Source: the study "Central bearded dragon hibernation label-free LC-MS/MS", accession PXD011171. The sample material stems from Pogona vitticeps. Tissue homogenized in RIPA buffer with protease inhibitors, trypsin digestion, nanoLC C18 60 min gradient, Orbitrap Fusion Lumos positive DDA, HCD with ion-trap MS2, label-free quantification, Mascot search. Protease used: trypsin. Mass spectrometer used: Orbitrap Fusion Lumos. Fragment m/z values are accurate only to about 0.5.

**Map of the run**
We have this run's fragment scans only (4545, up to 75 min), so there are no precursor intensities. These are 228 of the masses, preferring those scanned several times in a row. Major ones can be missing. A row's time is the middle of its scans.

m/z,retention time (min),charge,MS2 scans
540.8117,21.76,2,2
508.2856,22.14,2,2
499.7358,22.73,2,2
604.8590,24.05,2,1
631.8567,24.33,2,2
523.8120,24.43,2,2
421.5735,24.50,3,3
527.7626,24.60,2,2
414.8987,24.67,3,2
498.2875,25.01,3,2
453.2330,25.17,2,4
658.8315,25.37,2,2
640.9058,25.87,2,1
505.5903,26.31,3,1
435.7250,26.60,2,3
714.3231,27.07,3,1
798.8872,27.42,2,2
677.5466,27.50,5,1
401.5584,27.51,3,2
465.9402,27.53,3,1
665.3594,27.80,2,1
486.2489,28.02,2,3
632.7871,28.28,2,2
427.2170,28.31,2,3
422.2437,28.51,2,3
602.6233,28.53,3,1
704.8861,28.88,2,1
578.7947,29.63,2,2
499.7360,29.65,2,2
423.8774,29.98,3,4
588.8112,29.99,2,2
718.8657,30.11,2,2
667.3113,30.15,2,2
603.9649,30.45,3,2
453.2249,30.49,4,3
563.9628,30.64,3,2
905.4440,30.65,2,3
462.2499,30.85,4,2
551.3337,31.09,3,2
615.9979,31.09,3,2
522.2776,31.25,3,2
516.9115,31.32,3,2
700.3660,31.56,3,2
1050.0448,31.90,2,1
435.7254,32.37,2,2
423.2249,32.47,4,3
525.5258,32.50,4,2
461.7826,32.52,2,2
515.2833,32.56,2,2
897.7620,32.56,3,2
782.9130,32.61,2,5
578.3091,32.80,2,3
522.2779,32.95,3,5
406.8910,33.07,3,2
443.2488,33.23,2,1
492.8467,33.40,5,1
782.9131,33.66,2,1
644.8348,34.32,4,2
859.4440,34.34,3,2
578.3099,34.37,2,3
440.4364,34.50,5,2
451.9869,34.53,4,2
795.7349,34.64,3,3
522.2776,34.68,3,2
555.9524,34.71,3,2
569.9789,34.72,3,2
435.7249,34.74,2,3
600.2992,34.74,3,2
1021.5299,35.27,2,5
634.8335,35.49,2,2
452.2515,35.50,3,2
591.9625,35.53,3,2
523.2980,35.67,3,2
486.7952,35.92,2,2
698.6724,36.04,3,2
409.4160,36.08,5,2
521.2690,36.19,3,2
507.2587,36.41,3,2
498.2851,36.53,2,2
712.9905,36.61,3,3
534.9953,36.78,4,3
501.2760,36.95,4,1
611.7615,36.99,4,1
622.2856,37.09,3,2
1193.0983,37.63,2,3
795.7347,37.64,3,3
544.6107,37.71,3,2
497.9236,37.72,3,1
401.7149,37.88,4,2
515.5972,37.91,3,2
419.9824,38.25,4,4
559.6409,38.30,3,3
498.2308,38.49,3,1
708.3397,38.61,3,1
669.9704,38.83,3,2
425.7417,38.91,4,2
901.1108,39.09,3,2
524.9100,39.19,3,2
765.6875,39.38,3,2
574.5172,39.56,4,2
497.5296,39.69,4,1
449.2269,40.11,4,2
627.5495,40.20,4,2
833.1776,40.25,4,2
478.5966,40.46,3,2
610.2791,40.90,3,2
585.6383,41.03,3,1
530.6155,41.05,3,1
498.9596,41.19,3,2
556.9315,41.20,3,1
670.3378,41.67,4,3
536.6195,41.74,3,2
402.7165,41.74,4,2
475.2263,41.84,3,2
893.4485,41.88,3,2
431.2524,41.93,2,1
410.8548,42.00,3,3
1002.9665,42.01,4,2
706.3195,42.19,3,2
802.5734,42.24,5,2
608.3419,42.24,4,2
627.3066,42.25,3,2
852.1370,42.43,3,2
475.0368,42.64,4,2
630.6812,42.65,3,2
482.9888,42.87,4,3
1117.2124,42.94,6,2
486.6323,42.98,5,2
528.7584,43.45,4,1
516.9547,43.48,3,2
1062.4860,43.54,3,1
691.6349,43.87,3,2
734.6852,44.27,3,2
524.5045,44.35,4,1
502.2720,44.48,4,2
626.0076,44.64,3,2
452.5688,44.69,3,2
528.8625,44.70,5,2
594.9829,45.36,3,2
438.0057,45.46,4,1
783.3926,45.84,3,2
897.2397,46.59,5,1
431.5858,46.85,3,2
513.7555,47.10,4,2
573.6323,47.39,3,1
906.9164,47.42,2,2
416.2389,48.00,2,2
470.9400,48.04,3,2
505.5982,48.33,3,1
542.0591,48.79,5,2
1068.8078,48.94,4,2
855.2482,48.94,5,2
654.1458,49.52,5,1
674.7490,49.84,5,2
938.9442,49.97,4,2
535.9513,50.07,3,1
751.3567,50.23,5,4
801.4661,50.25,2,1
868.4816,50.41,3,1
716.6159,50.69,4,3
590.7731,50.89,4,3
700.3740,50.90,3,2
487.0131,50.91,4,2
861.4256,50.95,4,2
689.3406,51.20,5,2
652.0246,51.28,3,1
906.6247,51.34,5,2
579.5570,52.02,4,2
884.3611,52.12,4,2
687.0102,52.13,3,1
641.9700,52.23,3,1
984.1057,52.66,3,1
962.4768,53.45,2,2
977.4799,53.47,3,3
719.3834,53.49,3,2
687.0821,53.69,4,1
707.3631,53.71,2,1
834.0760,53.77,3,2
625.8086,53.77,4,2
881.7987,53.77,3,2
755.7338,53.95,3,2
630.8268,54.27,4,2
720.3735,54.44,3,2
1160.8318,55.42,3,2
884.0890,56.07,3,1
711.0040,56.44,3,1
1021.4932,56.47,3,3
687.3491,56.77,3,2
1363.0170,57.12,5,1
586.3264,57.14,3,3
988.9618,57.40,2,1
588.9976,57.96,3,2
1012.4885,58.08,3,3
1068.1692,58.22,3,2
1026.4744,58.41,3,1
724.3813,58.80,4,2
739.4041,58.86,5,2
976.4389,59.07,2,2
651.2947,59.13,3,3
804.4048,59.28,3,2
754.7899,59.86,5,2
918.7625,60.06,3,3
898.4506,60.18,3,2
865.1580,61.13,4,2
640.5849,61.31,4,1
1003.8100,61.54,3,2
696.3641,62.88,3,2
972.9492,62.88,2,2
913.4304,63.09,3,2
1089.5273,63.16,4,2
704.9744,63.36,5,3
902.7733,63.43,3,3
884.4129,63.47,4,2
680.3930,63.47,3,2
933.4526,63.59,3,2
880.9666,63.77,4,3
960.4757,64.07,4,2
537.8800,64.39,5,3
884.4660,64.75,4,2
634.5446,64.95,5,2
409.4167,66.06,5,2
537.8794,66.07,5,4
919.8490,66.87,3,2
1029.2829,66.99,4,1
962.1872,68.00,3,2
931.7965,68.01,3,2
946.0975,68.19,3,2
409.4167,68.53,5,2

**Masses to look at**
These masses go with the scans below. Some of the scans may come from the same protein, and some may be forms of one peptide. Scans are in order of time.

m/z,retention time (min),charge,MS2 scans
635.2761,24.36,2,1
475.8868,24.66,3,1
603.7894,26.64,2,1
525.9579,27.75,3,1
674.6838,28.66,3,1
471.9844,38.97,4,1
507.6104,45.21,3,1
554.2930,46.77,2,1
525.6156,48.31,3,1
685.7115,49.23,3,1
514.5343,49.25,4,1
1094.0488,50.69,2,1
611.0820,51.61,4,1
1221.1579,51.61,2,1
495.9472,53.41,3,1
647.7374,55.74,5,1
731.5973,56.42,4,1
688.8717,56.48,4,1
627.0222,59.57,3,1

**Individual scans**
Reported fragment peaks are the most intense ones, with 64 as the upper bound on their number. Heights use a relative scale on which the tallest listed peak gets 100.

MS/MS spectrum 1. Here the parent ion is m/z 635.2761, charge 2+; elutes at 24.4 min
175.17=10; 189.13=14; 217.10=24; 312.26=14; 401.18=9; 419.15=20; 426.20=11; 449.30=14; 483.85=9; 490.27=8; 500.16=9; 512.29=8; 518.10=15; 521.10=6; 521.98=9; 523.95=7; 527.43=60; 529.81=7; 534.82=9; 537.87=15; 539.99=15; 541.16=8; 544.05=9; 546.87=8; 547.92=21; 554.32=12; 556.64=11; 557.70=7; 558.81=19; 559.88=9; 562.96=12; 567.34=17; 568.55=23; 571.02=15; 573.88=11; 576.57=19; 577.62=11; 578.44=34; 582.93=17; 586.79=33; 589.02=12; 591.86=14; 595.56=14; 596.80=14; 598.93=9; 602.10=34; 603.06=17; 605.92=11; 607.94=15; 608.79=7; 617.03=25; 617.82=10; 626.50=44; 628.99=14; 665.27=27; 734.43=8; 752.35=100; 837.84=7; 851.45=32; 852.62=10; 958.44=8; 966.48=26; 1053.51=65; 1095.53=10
What each peak is:
175.17 y1 +R
312.26 y2 +H
449.30 y3 +H
578.44 y4 +E
665.27 y5 +S
752.35 y6 +S
851.45 y7 +V
426.20 y7^2+
966.48 y8 +D
483.85 y8^2+
1053.51 y9 +S
527.43 y9^2+
591.86 y10^2+ +E
217.10 b2 +SE
419.15 b4 +SD
958.44 b9
1095.53 b10 +H
401.18 b4-H2O
500.16 b5-H2O
189.13 a2
490.27 a5
626.50 parent-H2O^2+
852.62 y7 iso1
Proposed sequence: SESDVSSEHHR
Certainty: 99%
Source protein: Serine/threonine-protein kinase BRSK1 (BRSK1, A0A6J0TJ53)

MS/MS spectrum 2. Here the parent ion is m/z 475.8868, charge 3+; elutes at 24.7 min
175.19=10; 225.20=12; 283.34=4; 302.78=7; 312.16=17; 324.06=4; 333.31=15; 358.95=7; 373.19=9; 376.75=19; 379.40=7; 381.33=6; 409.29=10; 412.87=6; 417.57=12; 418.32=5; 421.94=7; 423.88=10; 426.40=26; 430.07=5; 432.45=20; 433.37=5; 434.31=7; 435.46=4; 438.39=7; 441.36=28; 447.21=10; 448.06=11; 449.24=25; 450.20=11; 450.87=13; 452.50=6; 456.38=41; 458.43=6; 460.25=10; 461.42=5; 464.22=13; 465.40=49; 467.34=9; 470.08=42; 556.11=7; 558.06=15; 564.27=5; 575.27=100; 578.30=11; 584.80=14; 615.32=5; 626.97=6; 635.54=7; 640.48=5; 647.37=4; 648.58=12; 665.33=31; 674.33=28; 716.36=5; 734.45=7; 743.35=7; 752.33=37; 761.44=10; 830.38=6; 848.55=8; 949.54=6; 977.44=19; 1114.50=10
Relative to scan 1, this peptide measures about 156.10 Da heavier. Shared peaks include scan 1's y1, y2, y3, y4, y5, y6 and y7^2+. Moved by the same mass: scan 1's b2 to 373.19 (b3 here), b4 to 575.27 (b5 here), b9 to 1114.50 (b10 here).
What each peak is:
175.19 y1 +R
312.16 y2 +H
449.24 y3 +H
225.20 y3^2+
578.30 y4 +E
665.33 y5 +S
333.31 y5^2+
752.33 y6 +S
376.75 y6^2+
426.40 y7^2+ +V
635.54 y11^2+
423.88 y11^3+
373.19 b3 +RSE
460.25 b4 +S
575.27 b5 +D
674.33 b6 +V
761.44 b7 +S
381.33 b7^2+
977.44 b9 +SE
1114.50 b10 +H
558.06 b10^2+
647.37 y5-H2O
743.35 b7-H2O
830.38 b8-H2O
470.08 parent-H2O^3+
Proposed sequence: RSESDVSSEHHR
Certainty: 99%
Source protein: Serine/threonine-protein kinase BRSK1 (BRSK1, A0A6J0TJ53)

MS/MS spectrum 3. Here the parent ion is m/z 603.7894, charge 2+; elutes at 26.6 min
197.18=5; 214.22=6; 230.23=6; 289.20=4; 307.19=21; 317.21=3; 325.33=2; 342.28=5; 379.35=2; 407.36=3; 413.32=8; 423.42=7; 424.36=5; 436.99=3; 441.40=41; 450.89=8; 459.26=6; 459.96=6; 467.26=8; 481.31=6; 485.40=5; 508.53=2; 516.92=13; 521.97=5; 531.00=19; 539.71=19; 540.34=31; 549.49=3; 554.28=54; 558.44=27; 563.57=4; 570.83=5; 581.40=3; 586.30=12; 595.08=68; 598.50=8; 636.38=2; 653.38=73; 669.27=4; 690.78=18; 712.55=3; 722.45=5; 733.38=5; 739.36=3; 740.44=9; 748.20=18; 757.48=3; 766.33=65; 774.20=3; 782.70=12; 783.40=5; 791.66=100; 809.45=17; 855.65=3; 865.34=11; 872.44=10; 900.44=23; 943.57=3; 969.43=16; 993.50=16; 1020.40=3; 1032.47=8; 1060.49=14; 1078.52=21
What each peak is:
307.19 y2 +C[+57.0215]K
467.26 y3 +C[+57.0215]
554.28 y4 +S
669.27 y5 +D
766.33 y6 +P
865.34 y7 +V
993.50 y8 +K
214.22 b2 +GR
342.28 b3 +K
441.40 b4 +V
653.38 b6 +PD
740.44 b7 +S
900.44 b8 +C[+57.0215]
450.89 b8^2+
1060.49 b9 +C[+57.0215]
531.00 b9^2+
289.20 y2-H2O
197.18 b2-NH3
325.33 b3-NH3
423.42 b4-H2O
636.38 b6-NH3
722.45 b7-H2O
413.32 a4
872.44 a8
1032.47 a9
595.08 parent-H2O^2+
Proposed sequence: GRKVPDSC[+57.0215]C[+57.0215]K
Certainty: 99%
Source protein: Tetraspanin (CD151, A0A6J0STU9)

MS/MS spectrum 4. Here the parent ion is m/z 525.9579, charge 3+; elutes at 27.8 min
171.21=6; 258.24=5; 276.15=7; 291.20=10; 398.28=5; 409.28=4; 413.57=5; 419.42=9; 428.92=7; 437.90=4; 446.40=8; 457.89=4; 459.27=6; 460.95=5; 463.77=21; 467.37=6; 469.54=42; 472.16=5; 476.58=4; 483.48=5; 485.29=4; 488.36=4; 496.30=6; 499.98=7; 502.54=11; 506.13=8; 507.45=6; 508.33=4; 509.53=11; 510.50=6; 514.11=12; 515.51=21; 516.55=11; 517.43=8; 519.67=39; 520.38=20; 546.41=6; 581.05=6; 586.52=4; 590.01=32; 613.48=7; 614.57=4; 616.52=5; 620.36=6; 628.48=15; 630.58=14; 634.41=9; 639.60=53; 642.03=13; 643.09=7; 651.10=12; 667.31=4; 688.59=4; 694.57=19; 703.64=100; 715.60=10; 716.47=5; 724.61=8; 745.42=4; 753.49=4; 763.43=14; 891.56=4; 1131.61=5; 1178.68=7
What each peak is: none made
Proposed sequence: unassigned

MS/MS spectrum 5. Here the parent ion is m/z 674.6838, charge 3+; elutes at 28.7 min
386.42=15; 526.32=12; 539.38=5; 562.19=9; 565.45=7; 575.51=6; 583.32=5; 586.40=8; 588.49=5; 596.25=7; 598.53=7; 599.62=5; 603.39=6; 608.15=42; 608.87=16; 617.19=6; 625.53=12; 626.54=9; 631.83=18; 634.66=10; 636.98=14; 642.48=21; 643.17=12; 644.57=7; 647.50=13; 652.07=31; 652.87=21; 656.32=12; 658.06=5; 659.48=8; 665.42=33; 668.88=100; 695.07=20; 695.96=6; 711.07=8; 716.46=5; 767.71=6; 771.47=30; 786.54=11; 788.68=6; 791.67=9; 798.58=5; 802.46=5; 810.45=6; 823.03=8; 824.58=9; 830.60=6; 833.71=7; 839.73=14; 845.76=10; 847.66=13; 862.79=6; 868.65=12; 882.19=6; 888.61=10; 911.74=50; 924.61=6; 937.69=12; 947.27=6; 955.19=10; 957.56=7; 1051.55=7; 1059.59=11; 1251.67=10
What each peak is:
575.51 y5
771.47 y7 +PV
386.42 y7^2+
957.56 y9 +GE
798.58 y15^2+
911.74 y17^2+ +PE
947.27 y18^2+ +A
631.83 y18^3+
583.32 b5
562.19 b11^2+
1251.67 b12 +E
788.68 b15^2+ +PVQ
526.32 b15^3+
924.61 b18^2+ +KGS
656.32 y6-H2O
608.15 y11^2+ or y17^3+
668.88 parent-H2O^3+
Proposed sequence: EAPERPAGKEGEPVQKGSR
Certainty: 99%
Source protein: FERM and PDZ domain-containing protein 3 (FRMPD3, A0ABM5EWH5)

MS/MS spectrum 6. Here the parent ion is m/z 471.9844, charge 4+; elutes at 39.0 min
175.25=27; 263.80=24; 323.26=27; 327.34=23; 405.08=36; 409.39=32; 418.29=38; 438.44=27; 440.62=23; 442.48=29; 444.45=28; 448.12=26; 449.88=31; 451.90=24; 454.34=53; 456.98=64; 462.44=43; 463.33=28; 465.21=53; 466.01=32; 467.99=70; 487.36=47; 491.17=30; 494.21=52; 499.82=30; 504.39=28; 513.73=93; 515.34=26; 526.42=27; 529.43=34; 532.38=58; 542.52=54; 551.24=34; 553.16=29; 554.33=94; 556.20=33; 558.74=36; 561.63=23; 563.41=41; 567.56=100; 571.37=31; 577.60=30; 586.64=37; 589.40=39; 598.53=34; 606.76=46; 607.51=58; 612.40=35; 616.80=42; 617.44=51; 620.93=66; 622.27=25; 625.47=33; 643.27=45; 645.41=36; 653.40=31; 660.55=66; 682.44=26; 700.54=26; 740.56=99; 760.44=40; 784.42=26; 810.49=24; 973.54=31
What each peak is:
175.25 y1 +R
418.29 y3 +KD
532.38 y4 +N
645.41 y5 +L
323.26 y5^2+
760.44 y6 +D
973.54 y8 +NV
487.36 y8^2+
551.24 y9^2+ +Q
616.80 y10^2+ +M
554.33 b4
653.40 b5 +V
327.34 b5^2+
784.42 b6 +M
456.98 b7^2+ +Q
513.73 b8^2+ +N
563.41 b9^2+ +V
620.93 b10^2+ +D
515.34 y4-NH3
Proposed sequence: MREHVMQNVDLNKDR
Certainty: 99%
Source protein: Nucleobindin-1 (NUCB1, A0A6J0TMU2)

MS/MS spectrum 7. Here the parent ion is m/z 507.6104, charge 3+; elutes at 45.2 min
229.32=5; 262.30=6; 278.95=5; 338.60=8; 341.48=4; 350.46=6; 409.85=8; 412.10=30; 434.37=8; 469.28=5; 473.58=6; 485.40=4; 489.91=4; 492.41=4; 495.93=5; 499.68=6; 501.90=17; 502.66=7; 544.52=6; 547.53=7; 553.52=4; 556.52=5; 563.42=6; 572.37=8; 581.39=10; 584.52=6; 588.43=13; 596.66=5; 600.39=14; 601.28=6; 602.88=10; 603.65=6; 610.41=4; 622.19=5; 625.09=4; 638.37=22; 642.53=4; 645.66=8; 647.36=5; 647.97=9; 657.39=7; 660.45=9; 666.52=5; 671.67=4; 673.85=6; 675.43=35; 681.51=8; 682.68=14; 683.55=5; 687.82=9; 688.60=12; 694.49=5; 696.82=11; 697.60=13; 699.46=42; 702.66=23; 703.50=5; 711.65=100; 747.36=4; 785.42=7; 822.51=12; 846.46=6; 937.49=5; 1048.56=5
What each peak is:
588.43 y5
675.43 y6 +S
822.51 y7 +F
412.10 y7^2+
937.49 y8 +D
682.68 y12^2+
711.65 y13^2+ +G
584.52 b6
699.46 b7 +D
350.46 b7^2+
846.46 b8 +F
1048.56 b10 +SD
602.88 b11^2+ +R
687.82 b13^2+ +IG
657.39 y6-H2O
702.66 y13-H2O^2+
501.90 parent-H2O^3+
Proposed sequence: VGTRGLDFSDRIGK
Certainty: 99%
Source protein: Dynactin subunit 2 (DCTN2, A0A6J0SCQ9)

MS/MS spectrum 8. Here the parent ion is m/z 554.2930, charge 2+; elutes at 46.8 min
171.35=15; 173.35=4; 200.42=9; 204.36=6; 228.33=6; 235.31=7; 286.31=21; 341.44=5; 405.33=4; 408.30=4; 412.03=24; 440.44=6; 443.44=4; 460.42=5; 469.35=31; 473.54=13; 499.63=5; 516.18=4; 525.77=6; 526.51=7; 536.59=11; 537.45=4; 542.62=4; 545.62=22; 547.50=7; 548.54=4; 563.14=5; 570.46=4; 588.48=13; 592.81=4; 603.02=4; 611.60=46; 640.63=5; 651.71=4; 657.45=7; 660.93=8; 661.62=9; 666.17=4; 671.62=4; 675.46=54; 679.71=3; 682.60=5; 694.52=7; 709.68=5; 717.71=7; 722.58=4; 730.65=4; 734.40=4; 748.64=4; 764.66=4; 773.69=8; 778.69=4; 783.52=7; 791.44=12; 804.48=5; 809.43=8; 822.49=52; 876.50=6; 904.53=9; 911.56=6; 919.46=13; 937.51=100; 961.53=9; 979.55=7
Compared with scan 7, this peptide measures about 413.24 Da lighter. The peaks in common include that scan's y5, y6, y7, y7^2+ and y8. Shifted by that mass: that scan's b6 to 171.35 (b2 here), b7 to 286.31 (b3 here).
What each peak is:
473.54 y4
588.48 y5 +D
675.46 y6 +S
822.49 y7 +F
412.03 y7^2+
937.51 y8 +D
469.35 y8^2+
171.35 b2 +GL
286.31 b3 +D
791.44 b7
904.53 b8 +I
961.53 b9 +G
570.46 y5-H2O
657.45 y6-H2O
804.48 y7-H2O
919.46 y8-H2O
405.33 a4
876.50 a8
545.62 parent-H2O^2+
Proposed sequence: GLDFSDRIGK
Certainty: 99%
Source protein: Dynactin subunit 2 (DCTN2, A0A6J0SCQ9)

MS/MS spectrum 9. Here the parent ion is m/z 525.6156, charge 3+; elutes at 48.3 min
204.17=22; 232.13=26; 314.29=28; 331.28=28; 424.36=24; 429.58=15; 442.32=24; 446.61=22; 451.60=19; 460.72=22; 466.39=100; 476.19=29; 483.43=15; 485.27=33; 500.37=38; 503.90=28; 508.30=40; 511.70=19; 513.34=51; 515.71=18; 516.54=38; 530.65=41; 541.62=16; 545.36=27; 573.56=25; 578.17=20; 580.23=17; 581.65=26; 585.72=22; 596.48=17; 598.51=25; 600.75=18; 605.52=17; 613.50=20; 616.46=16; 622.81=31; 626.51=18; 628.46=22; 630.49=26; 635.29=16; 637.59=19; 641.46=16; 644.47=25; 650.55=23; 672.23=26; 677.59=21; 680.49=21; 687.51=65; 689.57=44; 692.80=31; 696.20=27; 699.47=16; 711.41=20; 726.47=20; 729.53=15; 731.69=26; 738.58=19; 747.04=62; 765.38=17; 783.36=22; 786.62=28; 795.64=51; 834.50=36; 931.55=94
What each peak is:
630.49 y7
687.51 y8 +G
834.50 y9 +F
931.55 y10 +P
466.39 y10^2+
622.81 y13^2+ +VDV
232.13 b2 +C[+57.0215]A
331.28 b3 +V
545.36 b5 +VD
644.47 b6 +V
204.17 a2
573.56 y12^2+ or y6
Proposed sequence: C[+57.0215]AVVDVPFGGAKAGVK
Certainty: 99%
Source protein: Glutamate dehydrogenase 1, mitochondrial (GLUD1, A0A6J0ULL7)

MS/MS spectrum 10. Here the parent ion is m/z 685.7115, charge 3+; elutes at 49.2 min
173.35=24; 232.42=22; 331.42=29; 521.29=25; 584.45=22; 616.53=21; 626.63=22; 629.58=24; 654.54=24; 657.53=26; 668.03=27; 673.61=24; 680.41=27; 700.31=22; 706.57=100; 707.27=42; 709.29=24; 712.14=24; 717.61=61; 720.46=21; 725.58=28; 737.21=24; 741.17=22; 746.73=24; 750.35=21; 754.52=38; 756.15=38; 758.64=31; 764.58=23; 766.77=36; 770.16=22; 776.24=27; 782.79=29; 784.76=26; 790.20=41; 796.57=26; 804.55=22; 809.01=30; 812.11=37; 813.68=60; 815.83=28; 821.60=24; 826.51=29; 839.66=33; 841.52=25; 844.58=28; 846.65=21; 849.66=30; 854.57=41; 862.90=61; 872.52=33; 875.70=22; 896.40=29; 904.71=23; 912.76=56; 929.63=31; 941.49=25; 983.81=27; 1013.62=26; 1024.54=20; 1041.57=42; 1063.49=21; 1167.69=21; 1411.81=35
Against scan 9, the neutral mass is about 480.29 Da heavier. Moved by the same mass, divided by the ion's charge: that scan's y8 to 1167.69 (y12 here), y10 to 1411.81 (y14 here), y10^2+ to 706.57 (y14^2+ here), y13^2+ to 862.90 (y17^2+ here).
What each peak is:
854.57 y8
1167.69 y12
584.45 y12^2+
1411.81 y14 +PF
706.57 y14^2+
756.15 y15^2+ +V
813.68 y16^2+ +D
862.90 y17^2+ +V
912.76 y18^2+ +V
941.49 b19^2+
804.55 y16-H2O^2+
770.16 b16-H2O^2+
826.51 b17-H2O^2+
Proposed sequence: C[+57.0215]AVVDVPFGGAKAGVKINPR
Certainty: 90%
Source protein: Glutamate dehydrogenase 1, mitochondrial (GLUD1, A0A6J0ULL7)

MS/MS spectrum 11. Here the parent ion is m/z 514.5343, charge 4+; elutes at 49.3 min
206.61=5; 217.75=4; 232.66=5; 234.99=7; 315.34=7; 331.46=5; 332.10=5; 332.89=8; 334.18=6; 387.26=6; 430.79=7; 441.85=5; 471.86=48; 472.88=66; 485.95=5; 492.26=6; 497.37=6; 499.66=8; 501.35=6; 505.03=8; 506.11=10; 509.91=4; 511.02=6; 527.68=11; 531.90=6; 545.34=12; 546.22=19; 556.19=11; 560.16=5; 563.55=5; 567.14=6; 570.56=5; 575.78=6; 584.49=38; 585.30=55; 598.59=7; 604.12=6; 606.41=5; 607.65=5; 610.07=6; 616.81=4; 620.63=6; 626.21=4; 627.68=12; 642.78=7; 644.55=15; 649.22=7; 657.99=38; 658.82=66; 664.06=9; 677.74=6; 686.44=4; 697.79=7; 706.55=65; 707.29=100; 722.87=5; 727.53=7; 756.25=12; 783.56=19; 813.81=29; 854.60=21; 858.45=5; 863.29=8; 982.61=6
Same neutral mass as scan 10, in a different charge state and at about the same time. The peaks in common include scan 10's y8, y12^2+, y14^2+, y15^2+, y16^2+ and y17^2+.
What each peak is:
499.66 y4
627.68 y5 +K
783.56 y7 +GV
854.60 y8 +A
527.68 y10^2+ +AK
556.19 y11^2+ +G
584.49 y12^2+ +G
657.99 y13^2+ +F
706.55 y14^2+ +P
756.25 y15^2+ +V
813.81 y16^2+ +D
863.29 y17^2+ +V
331.46 b3 +C[+57.0215]AV
545.34 b5 +VD
644.55 b6 +V
Proposed sequence: C[+57.0215]AVVDVPFGGAKAGVKINPR
Certainty: 99%
Source protein: Glutamate dehydrogenase 1, mitochondrial (GLUD1, A0A6J0ULL7)

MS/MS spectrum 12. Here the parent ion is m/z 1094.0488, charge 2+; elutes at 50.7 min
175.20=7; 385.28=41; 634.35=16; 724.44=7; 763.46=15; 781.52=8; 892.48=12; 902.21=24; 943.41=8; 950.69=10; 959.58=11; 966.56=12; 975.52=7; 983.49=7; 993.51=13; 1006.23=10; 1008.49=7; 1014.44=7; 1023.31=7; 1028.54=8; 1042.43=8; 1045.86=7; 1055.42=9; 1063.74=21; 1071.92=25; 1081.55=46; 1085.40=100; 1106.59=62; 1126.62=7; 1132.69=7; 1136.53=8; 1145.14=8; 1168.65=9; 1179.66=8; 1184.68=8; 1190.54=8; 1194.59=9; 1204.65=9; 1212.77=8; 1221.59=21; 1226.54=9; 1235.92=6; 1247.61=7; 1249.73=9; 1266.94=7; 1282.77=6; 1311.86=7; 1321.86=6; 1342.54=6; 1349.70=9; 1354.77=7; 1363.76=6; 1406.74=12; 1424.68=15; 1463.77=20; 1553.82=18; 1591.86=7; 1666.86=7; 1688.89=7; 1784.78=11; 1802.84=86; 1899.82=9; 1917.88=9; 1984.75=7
What each peak is:
175.20 y1 +R
634.35 y6
892.48 y8 +EE
993.51 y9 +T
1106.59 y10 +I
1221.59 y11 +D
1349.70 y12 +K
1406.74 y13 +G
1463.77 y14 +G
1591.86 y15 +Q
1802.84 y17 +PN
902.21 y17^2+
1917.88 y18 +D
959.58 y18^2+
385.28 b3 +IRD
724.44 b6 +PNQ
781.52 b7 +G
966.56 b9 +GK
1081.55 b10 +D
1194.59 b11 +I
1424.68 b13 +TE
1553.82 b14 +E
1666.86 b15 +I
975.52 y9-H2O
1204.65 y11-NH3
1688.89 y16-NH3
950.69 y18-H2O^2+
1028.54 y19-H2O^2+
763.46 y7 or b7-H2O
1085.40 parent-H2O^2+
Proposed sequence: IRDPNQGGKDITEEIMSGAR
Certainty: 99%
Source protein: Eukaryotic translation initiation factor 4 gamma 1 isoform X1 (EIF4G1, A0ABM5G413)

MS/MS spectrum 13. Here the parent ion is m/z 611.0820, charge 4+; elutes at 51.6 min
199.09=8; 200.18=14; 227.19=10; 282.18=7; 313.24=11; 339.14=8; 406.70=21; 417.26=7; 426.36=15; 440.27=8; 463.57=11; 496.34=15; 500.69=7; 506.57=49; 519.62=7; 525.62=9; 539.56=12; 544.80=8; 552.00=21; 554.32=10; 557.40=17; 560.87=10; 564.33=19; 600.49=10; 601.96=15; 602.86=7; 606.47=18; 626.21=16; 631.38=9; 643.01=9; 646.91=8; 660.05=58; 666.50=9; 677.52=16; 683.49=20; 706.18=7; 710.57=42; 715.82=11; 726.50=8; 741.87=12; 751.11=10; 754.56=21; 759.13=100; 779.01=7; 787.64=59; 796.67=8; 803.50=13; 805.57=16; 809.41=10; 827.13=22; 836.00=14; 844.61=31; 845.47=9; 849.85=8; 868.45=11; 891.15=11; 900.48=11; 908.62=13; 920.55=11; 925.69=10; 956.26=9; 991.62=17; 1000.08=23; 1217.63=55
What each peak is:
417.26 y3 +LER
564.33 y4 +F
677.52 y5 +I
339.14 y5^2+
805.57 y6 +K
920.55 y7 +D
991.62 y8 +A
496.34 y8^2+
560.87 y9^2+ +E
1217.63 y10 +P
660.05 y11^2+ +T
710.57 y12^2+ +T
759.13 y13^2+ +P
506.57 y13^3+
787.64 y14^2+ +G
525.62 y14^3+
844.61 y15^2+ +N
200.18 b2 +AK
313.24 b3 +I
426.36 b4 +I
683.49 b7 +AEG
754.56 b8 +A
868.45 b9 +N
925.69 b10 +G
463.57 b10^2+
908.62 y17^2+ or b10-NH3
Proposed sequence: AKIIAEGANGPTTPEADKIFLER
Certainty: 99%
Source protein: Glutamate dehydrogenase 1, mitochondrial (GLUD1, A0A6J0ULL7)

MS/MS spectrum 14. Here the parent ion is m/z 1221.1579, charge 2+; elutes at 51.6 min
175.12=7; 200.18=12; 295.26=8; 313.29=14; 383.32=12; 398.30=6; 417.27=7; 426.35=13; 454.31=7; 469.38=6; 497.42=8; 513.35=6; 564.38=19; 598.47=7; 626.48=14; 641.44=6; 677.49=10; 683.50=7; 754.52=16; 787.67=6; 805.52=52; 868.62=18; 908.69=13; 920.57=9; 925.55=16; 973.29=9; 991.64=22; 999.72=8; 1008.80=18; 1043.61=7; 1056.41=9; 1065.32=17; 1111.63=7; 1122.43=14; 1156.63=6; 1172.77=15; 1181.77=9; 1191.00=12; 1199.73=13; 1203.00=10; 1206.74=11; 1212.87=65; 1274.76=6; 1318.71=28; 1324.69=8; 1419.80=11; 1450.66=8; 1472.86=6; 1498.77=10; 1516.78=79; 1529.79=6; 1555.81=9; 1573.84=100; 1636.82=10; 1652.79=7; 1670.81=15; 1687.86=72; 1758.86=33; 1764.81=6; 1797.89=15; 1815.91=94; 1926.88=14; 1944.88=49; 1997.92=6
The same neutral mass as scan 13, at another charge and at about the same time. Recurring here: scan 13's b9, b10, y3, y4, y5, y6, y7 and y8.
What each peak is:
175.12 y1 +R
417.27 y3 +LE
564.38 y4 +F
677.49 y5 +I
805.52 y6 +K
920.57 y7 +D
991.64 y8 +A
1318.71 y11 +TPE
1419.80 y12 +T
1516.78 y13 +P
1573.84 y14 +G
1687.86 y15 +N
1758.86 y16 +A
1815.91 y17 +G
908.69 y17^2+
1944.88 y18 +E
973.29 y18^2+
1008.80 y19^2+ +A
1065.32 y20^2+ +I
200.18 b2 +AK
313.29 b3 +I
426.35 b4 +I
497.42 b5 +A
626.48 b6 +E
683.50 b7 +G
754.52 b8 +A
868.62 b9 +N
925.55 b10 +G
1450.66 b15
1636.82 b17 +AD
1764.81 b18 +K
1199.73 y10-H2O
1498.77 y13-H2O
1555.81 y14-H2O
1670.81 y15-NH3
1797.89 y17-H2O
1997.92 y19-H2O
999.72 y19-H2O^2+
295.26 b3-H2O
1206.74 b13-H2O
398.30 a4
469.38 a5
598.47 a6
Proposed sequence: AKIIAEGANGPTTPEADKIFLER
Certainty: 99%
Source protein: Glutamate dehydrogenase 1, mitochondrial (GLUD1, A0A6J0ULL7)

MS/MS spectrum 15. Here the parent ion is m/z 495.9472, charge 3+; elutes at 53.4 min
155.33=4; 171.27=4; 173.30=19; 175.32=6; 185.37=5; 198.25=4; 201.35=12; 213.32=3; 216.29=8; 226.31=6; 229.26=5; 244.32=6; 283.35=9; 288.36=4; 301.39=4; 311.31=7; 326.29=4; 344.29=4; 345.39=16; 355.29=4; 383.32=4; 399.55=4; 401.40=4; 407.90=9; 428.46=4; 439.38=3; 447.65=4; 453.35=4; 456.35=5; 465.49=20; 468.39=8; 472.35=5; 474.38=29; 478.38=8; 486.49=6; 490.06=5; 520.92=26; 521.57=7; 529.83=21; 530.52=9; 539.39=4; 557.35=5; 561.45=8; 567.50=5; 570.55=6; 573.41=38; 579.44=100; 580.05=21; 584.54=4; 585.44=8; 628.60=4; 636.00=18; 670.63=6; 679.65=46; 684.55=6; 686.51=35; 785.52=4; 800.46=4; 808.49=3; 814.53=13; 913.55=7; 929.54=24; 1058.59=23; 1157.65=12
What each peak is:
175.32 y1 +R
288.36 y2 +L
345.39 y3 +G
173.30 y3^2+
474.38 y4 +E
573.41 y5 +V
686.51 y6 +L
814.53 y7 +K
407.90 y7^2+
929.54 y8 +D
465.49 y8^2+
1058.59 y9 +E
529.83 y9^2+
1157.65 y10 +V
579.44 y10^2+
636.00 y11^2+ +I
679.65 y12^2+ +S
216.29 b3 +GAS
428.46 b5 +IV
557.35 b6 +E
800.46 b8 +DK
913.55 b9 +L
520.92 y9-H2O^2+
198.25 b3-H2O
311.31 b4-H2O
539.39 b6-H2O
Proposed sequence: GASIVEDKLVEGLR
Certainty: 99%
Source protein: Glutamate dehydrogenase 1, mitochondrial (GLUD1, A0A6J0ULL7)

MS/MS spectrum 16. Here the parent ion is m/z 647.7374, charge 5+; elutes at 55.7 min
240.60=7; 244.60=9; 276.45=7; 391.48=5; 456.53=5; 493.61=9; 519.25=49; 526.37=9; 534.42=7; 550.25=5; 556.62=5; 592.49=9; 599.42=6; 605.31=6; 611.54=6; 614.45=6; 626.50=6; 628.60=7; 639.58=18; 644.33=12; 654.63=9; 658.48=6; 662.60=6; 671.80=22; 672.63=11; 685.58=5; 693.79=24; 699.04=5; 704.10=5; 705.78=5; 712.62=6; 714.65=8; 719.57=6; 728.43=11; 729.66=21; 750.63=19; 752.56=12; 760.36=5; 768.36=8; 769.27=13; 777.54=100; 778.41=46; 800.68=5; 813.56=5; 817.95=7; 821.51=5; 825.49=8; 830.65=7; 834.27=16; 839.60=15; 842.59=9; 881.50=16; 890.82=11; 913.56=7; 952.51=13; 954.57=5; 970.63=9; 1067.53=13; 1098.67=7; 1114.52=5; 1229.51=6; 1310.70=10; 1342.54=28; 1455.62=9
What each peak is:
628.60 y6
842.59 y8 +LT
970.63 y9 +Q
1098.67 y10 +K
693.79 y13^2+ +ASE
777.54 y15^2+ +PA
834.27 y16^2+ +I
556.62 y16^3+
890.82 y17^2+ +L
526.37 b4
639.58 b5 +I
752.56 b6 +L
881.50 b7 +E
952.51 b8 +A
1067.53 b9 +D
534.42 b9^2+
1342.54 b11 +C[+57.0215]D
671.80 b11^2+
1455.62 b12 +I
728.43 b12^2+
712.62 y7-NH3
644.33 parent-H2O^5+
Proposed sequence: LDC[+57.0215]HILEADC[+57.0215]DILIPAASEKQLTKANAPK
Certainty: 99%
Source protein: Glutamate dehydrogenase 1, mitochondrial (GLUD1, A0A6J0ULL7)

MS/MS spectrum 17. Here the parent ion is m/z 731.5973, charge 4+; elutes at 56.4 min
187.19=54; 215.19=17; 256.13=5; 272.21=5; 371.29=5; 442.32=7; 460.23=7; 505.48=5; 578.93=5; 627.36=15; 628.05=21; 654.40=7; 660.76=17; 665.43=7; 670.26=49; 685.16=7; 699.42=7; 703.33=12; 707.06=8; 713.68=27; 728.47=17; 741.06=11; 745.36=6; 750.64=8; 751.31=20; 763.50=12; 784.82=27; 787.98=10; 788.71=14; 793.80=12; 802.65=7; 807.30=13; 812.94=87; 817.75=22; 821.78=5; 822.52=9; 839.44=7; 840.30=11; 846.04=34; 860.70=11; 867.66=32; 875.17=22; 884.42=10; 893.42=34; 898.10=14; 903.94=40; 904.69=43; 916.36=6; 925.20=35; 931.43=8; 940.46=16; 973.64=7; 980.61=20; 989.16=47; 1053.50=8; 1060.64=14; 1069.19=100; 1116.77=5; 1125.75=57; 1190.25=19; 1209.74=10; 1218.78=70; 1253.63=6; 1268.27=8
What each peak is:
654.40 y6
822.52 y8 +PA
1253.63 y11 +KRF
627.36 y11^2+
685.16 y12^2+ +D
728.47 y13^2+ +S
867.66 y15^2+ +YD
578.93 y15^3+
925.20 y16^2+ +D
989.16 y17^2+ +Q
1069.19 y18^2+ +C[+57.0215]
1190.25 y20^2+ +EI
793.80 y20^3+
1218.78 y21^2+ +G
812.94 y21^3+
1268.27 y22^2+ +V
846.04 y22^3+
875.17 y23^3+ +S
903.94 y24^3+ +S
215.19 b2 +TL
893.42 b24^3+
1116.77 y19-H2O^2+
371.29 b4-H2O
187.19 a2
460.23 a5
1125.75 y10 or y19^2+
Proposed sequence: TLSSVGEIC[+57.0215]QDYDSDKRFPAFGFGAR
Certainty: 99%
Source protein: Copine-6 (CPNE6, A0A6J0UYH6)

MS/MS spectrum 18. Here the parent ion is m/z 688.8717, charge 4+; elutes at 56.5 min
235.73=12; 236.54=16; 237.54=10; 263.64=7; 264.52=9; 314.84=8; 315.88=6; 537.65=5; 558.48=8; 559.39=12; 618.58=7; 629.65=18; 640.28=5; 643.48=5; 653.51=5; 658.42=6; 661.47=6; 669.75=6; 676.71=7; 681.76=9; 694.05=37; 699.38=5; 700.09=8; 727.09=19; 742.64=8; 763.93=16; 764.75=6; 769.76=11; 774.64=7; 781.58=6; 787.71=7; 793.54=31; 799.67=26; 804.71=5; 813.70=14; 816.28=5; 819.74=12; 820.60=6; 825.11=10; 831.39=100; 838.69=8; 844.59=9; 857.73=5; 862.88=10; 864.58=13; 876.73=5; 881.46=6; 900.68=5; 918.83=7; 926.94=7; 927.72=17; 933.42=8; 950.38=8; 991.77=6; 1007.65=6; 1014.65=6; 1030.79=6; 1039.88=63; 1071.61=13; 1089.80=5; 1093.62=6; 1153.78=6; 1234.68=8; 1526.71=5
What each peak is:
558.48 y5
629.65 y6 +A
742.64 y7 +I
799.67 y8 +G
927.72 y9 +K
1014.65 y10 +S
1071.61 y11 +G
1234.68 y12 +Y
699.38 y13^2+ +Y
813.70 y15^2+ +VE
862.88 y16^2+ +V
1039.88 y19^2+ +PKQ
1153.78 y21^2+ +EV
769.76 y21^3+
793.54 y22^3+ +A
900.68 b8
781.58 y8-H2O
804.71 y15-H2O^2+
1030.79 y19-H2O^2+
825.11 y23-H2O^3+
Proposed sequence: YVLAEVPKQVVEYYGSKGIAPGTQR
Certainty: 99%
Source protein: Copine-6 (CPNE6, A0A6J0UYH6)

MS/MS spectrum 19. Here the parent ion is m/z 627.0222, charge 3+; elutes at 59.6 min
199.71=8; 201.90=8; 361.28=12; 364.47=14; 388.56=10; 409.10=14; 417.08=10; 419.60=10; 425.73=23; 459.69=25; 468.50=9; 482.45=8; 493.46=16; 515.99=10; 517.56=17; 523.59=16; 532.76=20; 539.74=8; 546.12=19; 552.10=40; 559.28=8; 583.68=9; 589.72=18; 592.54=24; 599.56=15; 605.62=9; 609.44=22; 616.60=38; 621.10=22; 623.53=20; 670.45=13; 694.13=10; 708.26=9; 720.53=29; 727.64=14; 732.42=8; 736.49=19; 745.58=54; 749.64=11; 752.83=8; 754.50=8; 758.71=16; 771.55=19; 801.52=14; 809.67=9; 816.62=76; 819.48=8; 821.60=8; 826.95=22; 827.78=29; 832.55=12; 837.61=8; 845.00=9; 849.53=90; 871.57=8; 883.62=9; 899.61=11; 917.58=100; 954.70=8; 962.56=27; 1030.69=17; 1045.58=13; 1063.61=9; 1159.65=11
What each peak is:
388.56 y3 +KIK
517.56 y4 +E
616.60 y5 +V
745.58 y6 +E
816.62 y7 +A
409.10 y7^2+
917.58 y8 +T
459.69 y8^2+
1030.69 y9 +L
515.99 y9^2+
1159.65 y10 +E
694.13 y12^2+ +VQ
758.71 y13^2+ +E
826.95 y14^2+ +H
552.10 y14^3+
883.62 y15^2+ +L
589.72 y15^3+
364.47 b3 +LLH
493.46 b4 +E
592.54 b5 +V
720.53 b6 +Q
849.53 b7 +E
962.56 b8 +L
1063.61 b9 +T
532.76 b9^2+
727.64 y6-H2O
832.55 b7-NH3
523.59 b9-H2O^2+
821.60 a7
Proposed sequence: LLHEVQELTAEVEKIK
Certainty: 99%
Source protein: Dynactin subunit 2 (DCTN2, A0A6J0SCQ9)

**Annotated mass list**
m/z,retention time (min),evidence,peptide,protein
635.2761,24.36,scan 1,SESDVSSEHHR,BRSK1
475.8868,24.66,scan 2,RSESDVSSEHHR,BRSK1
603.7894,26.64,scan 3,GRKVPDSC[+57.0215]C[+57.0215]K,CD151
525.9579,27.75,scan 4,not assigned,-
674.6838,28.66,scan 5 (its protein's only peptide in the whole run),EAPERPAGKEGEPVQKGSR,FRMPD3 (rests on one peptide)
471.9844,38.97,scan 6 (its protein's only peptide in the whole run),MREHVMQNVDLNKDR,NUCB1 (rests on one peptide)
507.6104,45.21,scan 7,VGTRGLDFSDRIGK,DCTN2
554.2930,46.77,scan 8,GLDFSDRIGK,DCTN2
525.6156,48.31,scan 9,C[+57.0215]AVVDVPFGGAKAGVK,GLUD1
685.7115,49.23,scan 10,C[+57.0215]AVVDVPFGGAKAGVKINPR,GLUD1
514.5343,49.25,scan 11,C[+57.0215]AVVDVPFGGAKAGVKINPR,GLUD1
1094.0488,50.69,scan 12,IRDPNQGGKDITEEIMSGAR,EIF4G1
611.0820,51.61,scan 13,AKIIAEGANGPTTPEADKIFLER,GLUD1
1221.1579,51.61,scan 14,AKIIAEGANGPTTPEADKIFLER,GLUD1
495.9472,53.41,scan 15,GASIVEDKLVEGLR,GLUD1
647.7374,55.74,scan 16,LDC[+57.0215]HILEADC[+57.0215]DILIPAASEKQLTKANAPK,GLUD1
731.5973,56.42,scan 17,TLSSVGEIC[+57.0215]QDYDSDKRFPAFGFGAR,CPNE6
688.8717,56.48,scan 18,YVLAEVPKQVVEYYGSKGIAPGTQR,CPNE6
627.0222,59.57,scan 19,LLHEVQELTAEVEKIK,DCTN2

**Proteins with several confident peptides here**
- Scans 1 and 2: 2 peptides of Serine/threonine-protein kinase BRSK1 (BRSK1, A0A6J0TJ53). These scans cover residues 678-689 of its 716 residues.
- Scans 7, 8 and 19: 3 peptides of Dynactin subunit 2 (DCTN2, A0A6J0SCQ9). These scans cover residues 62-75 and 106-121 of its 404 residues.
- Scans 9, 10, 11, 13, 14, 15 and 16: 5 peptides of Glutamate dehydrogenase 1, mitochondrial (GLUD1, A0A6J0ULL7). These scans cover residues 75-88, 170-189, 365-393 and 396-418 of its 556 residues.
- Scans 17 and 18: 2 peptides of Copine-6 (CPNE6, A0A6J0UYH6). These scans cover residues 336-361 and 516-540 of its 547 residues.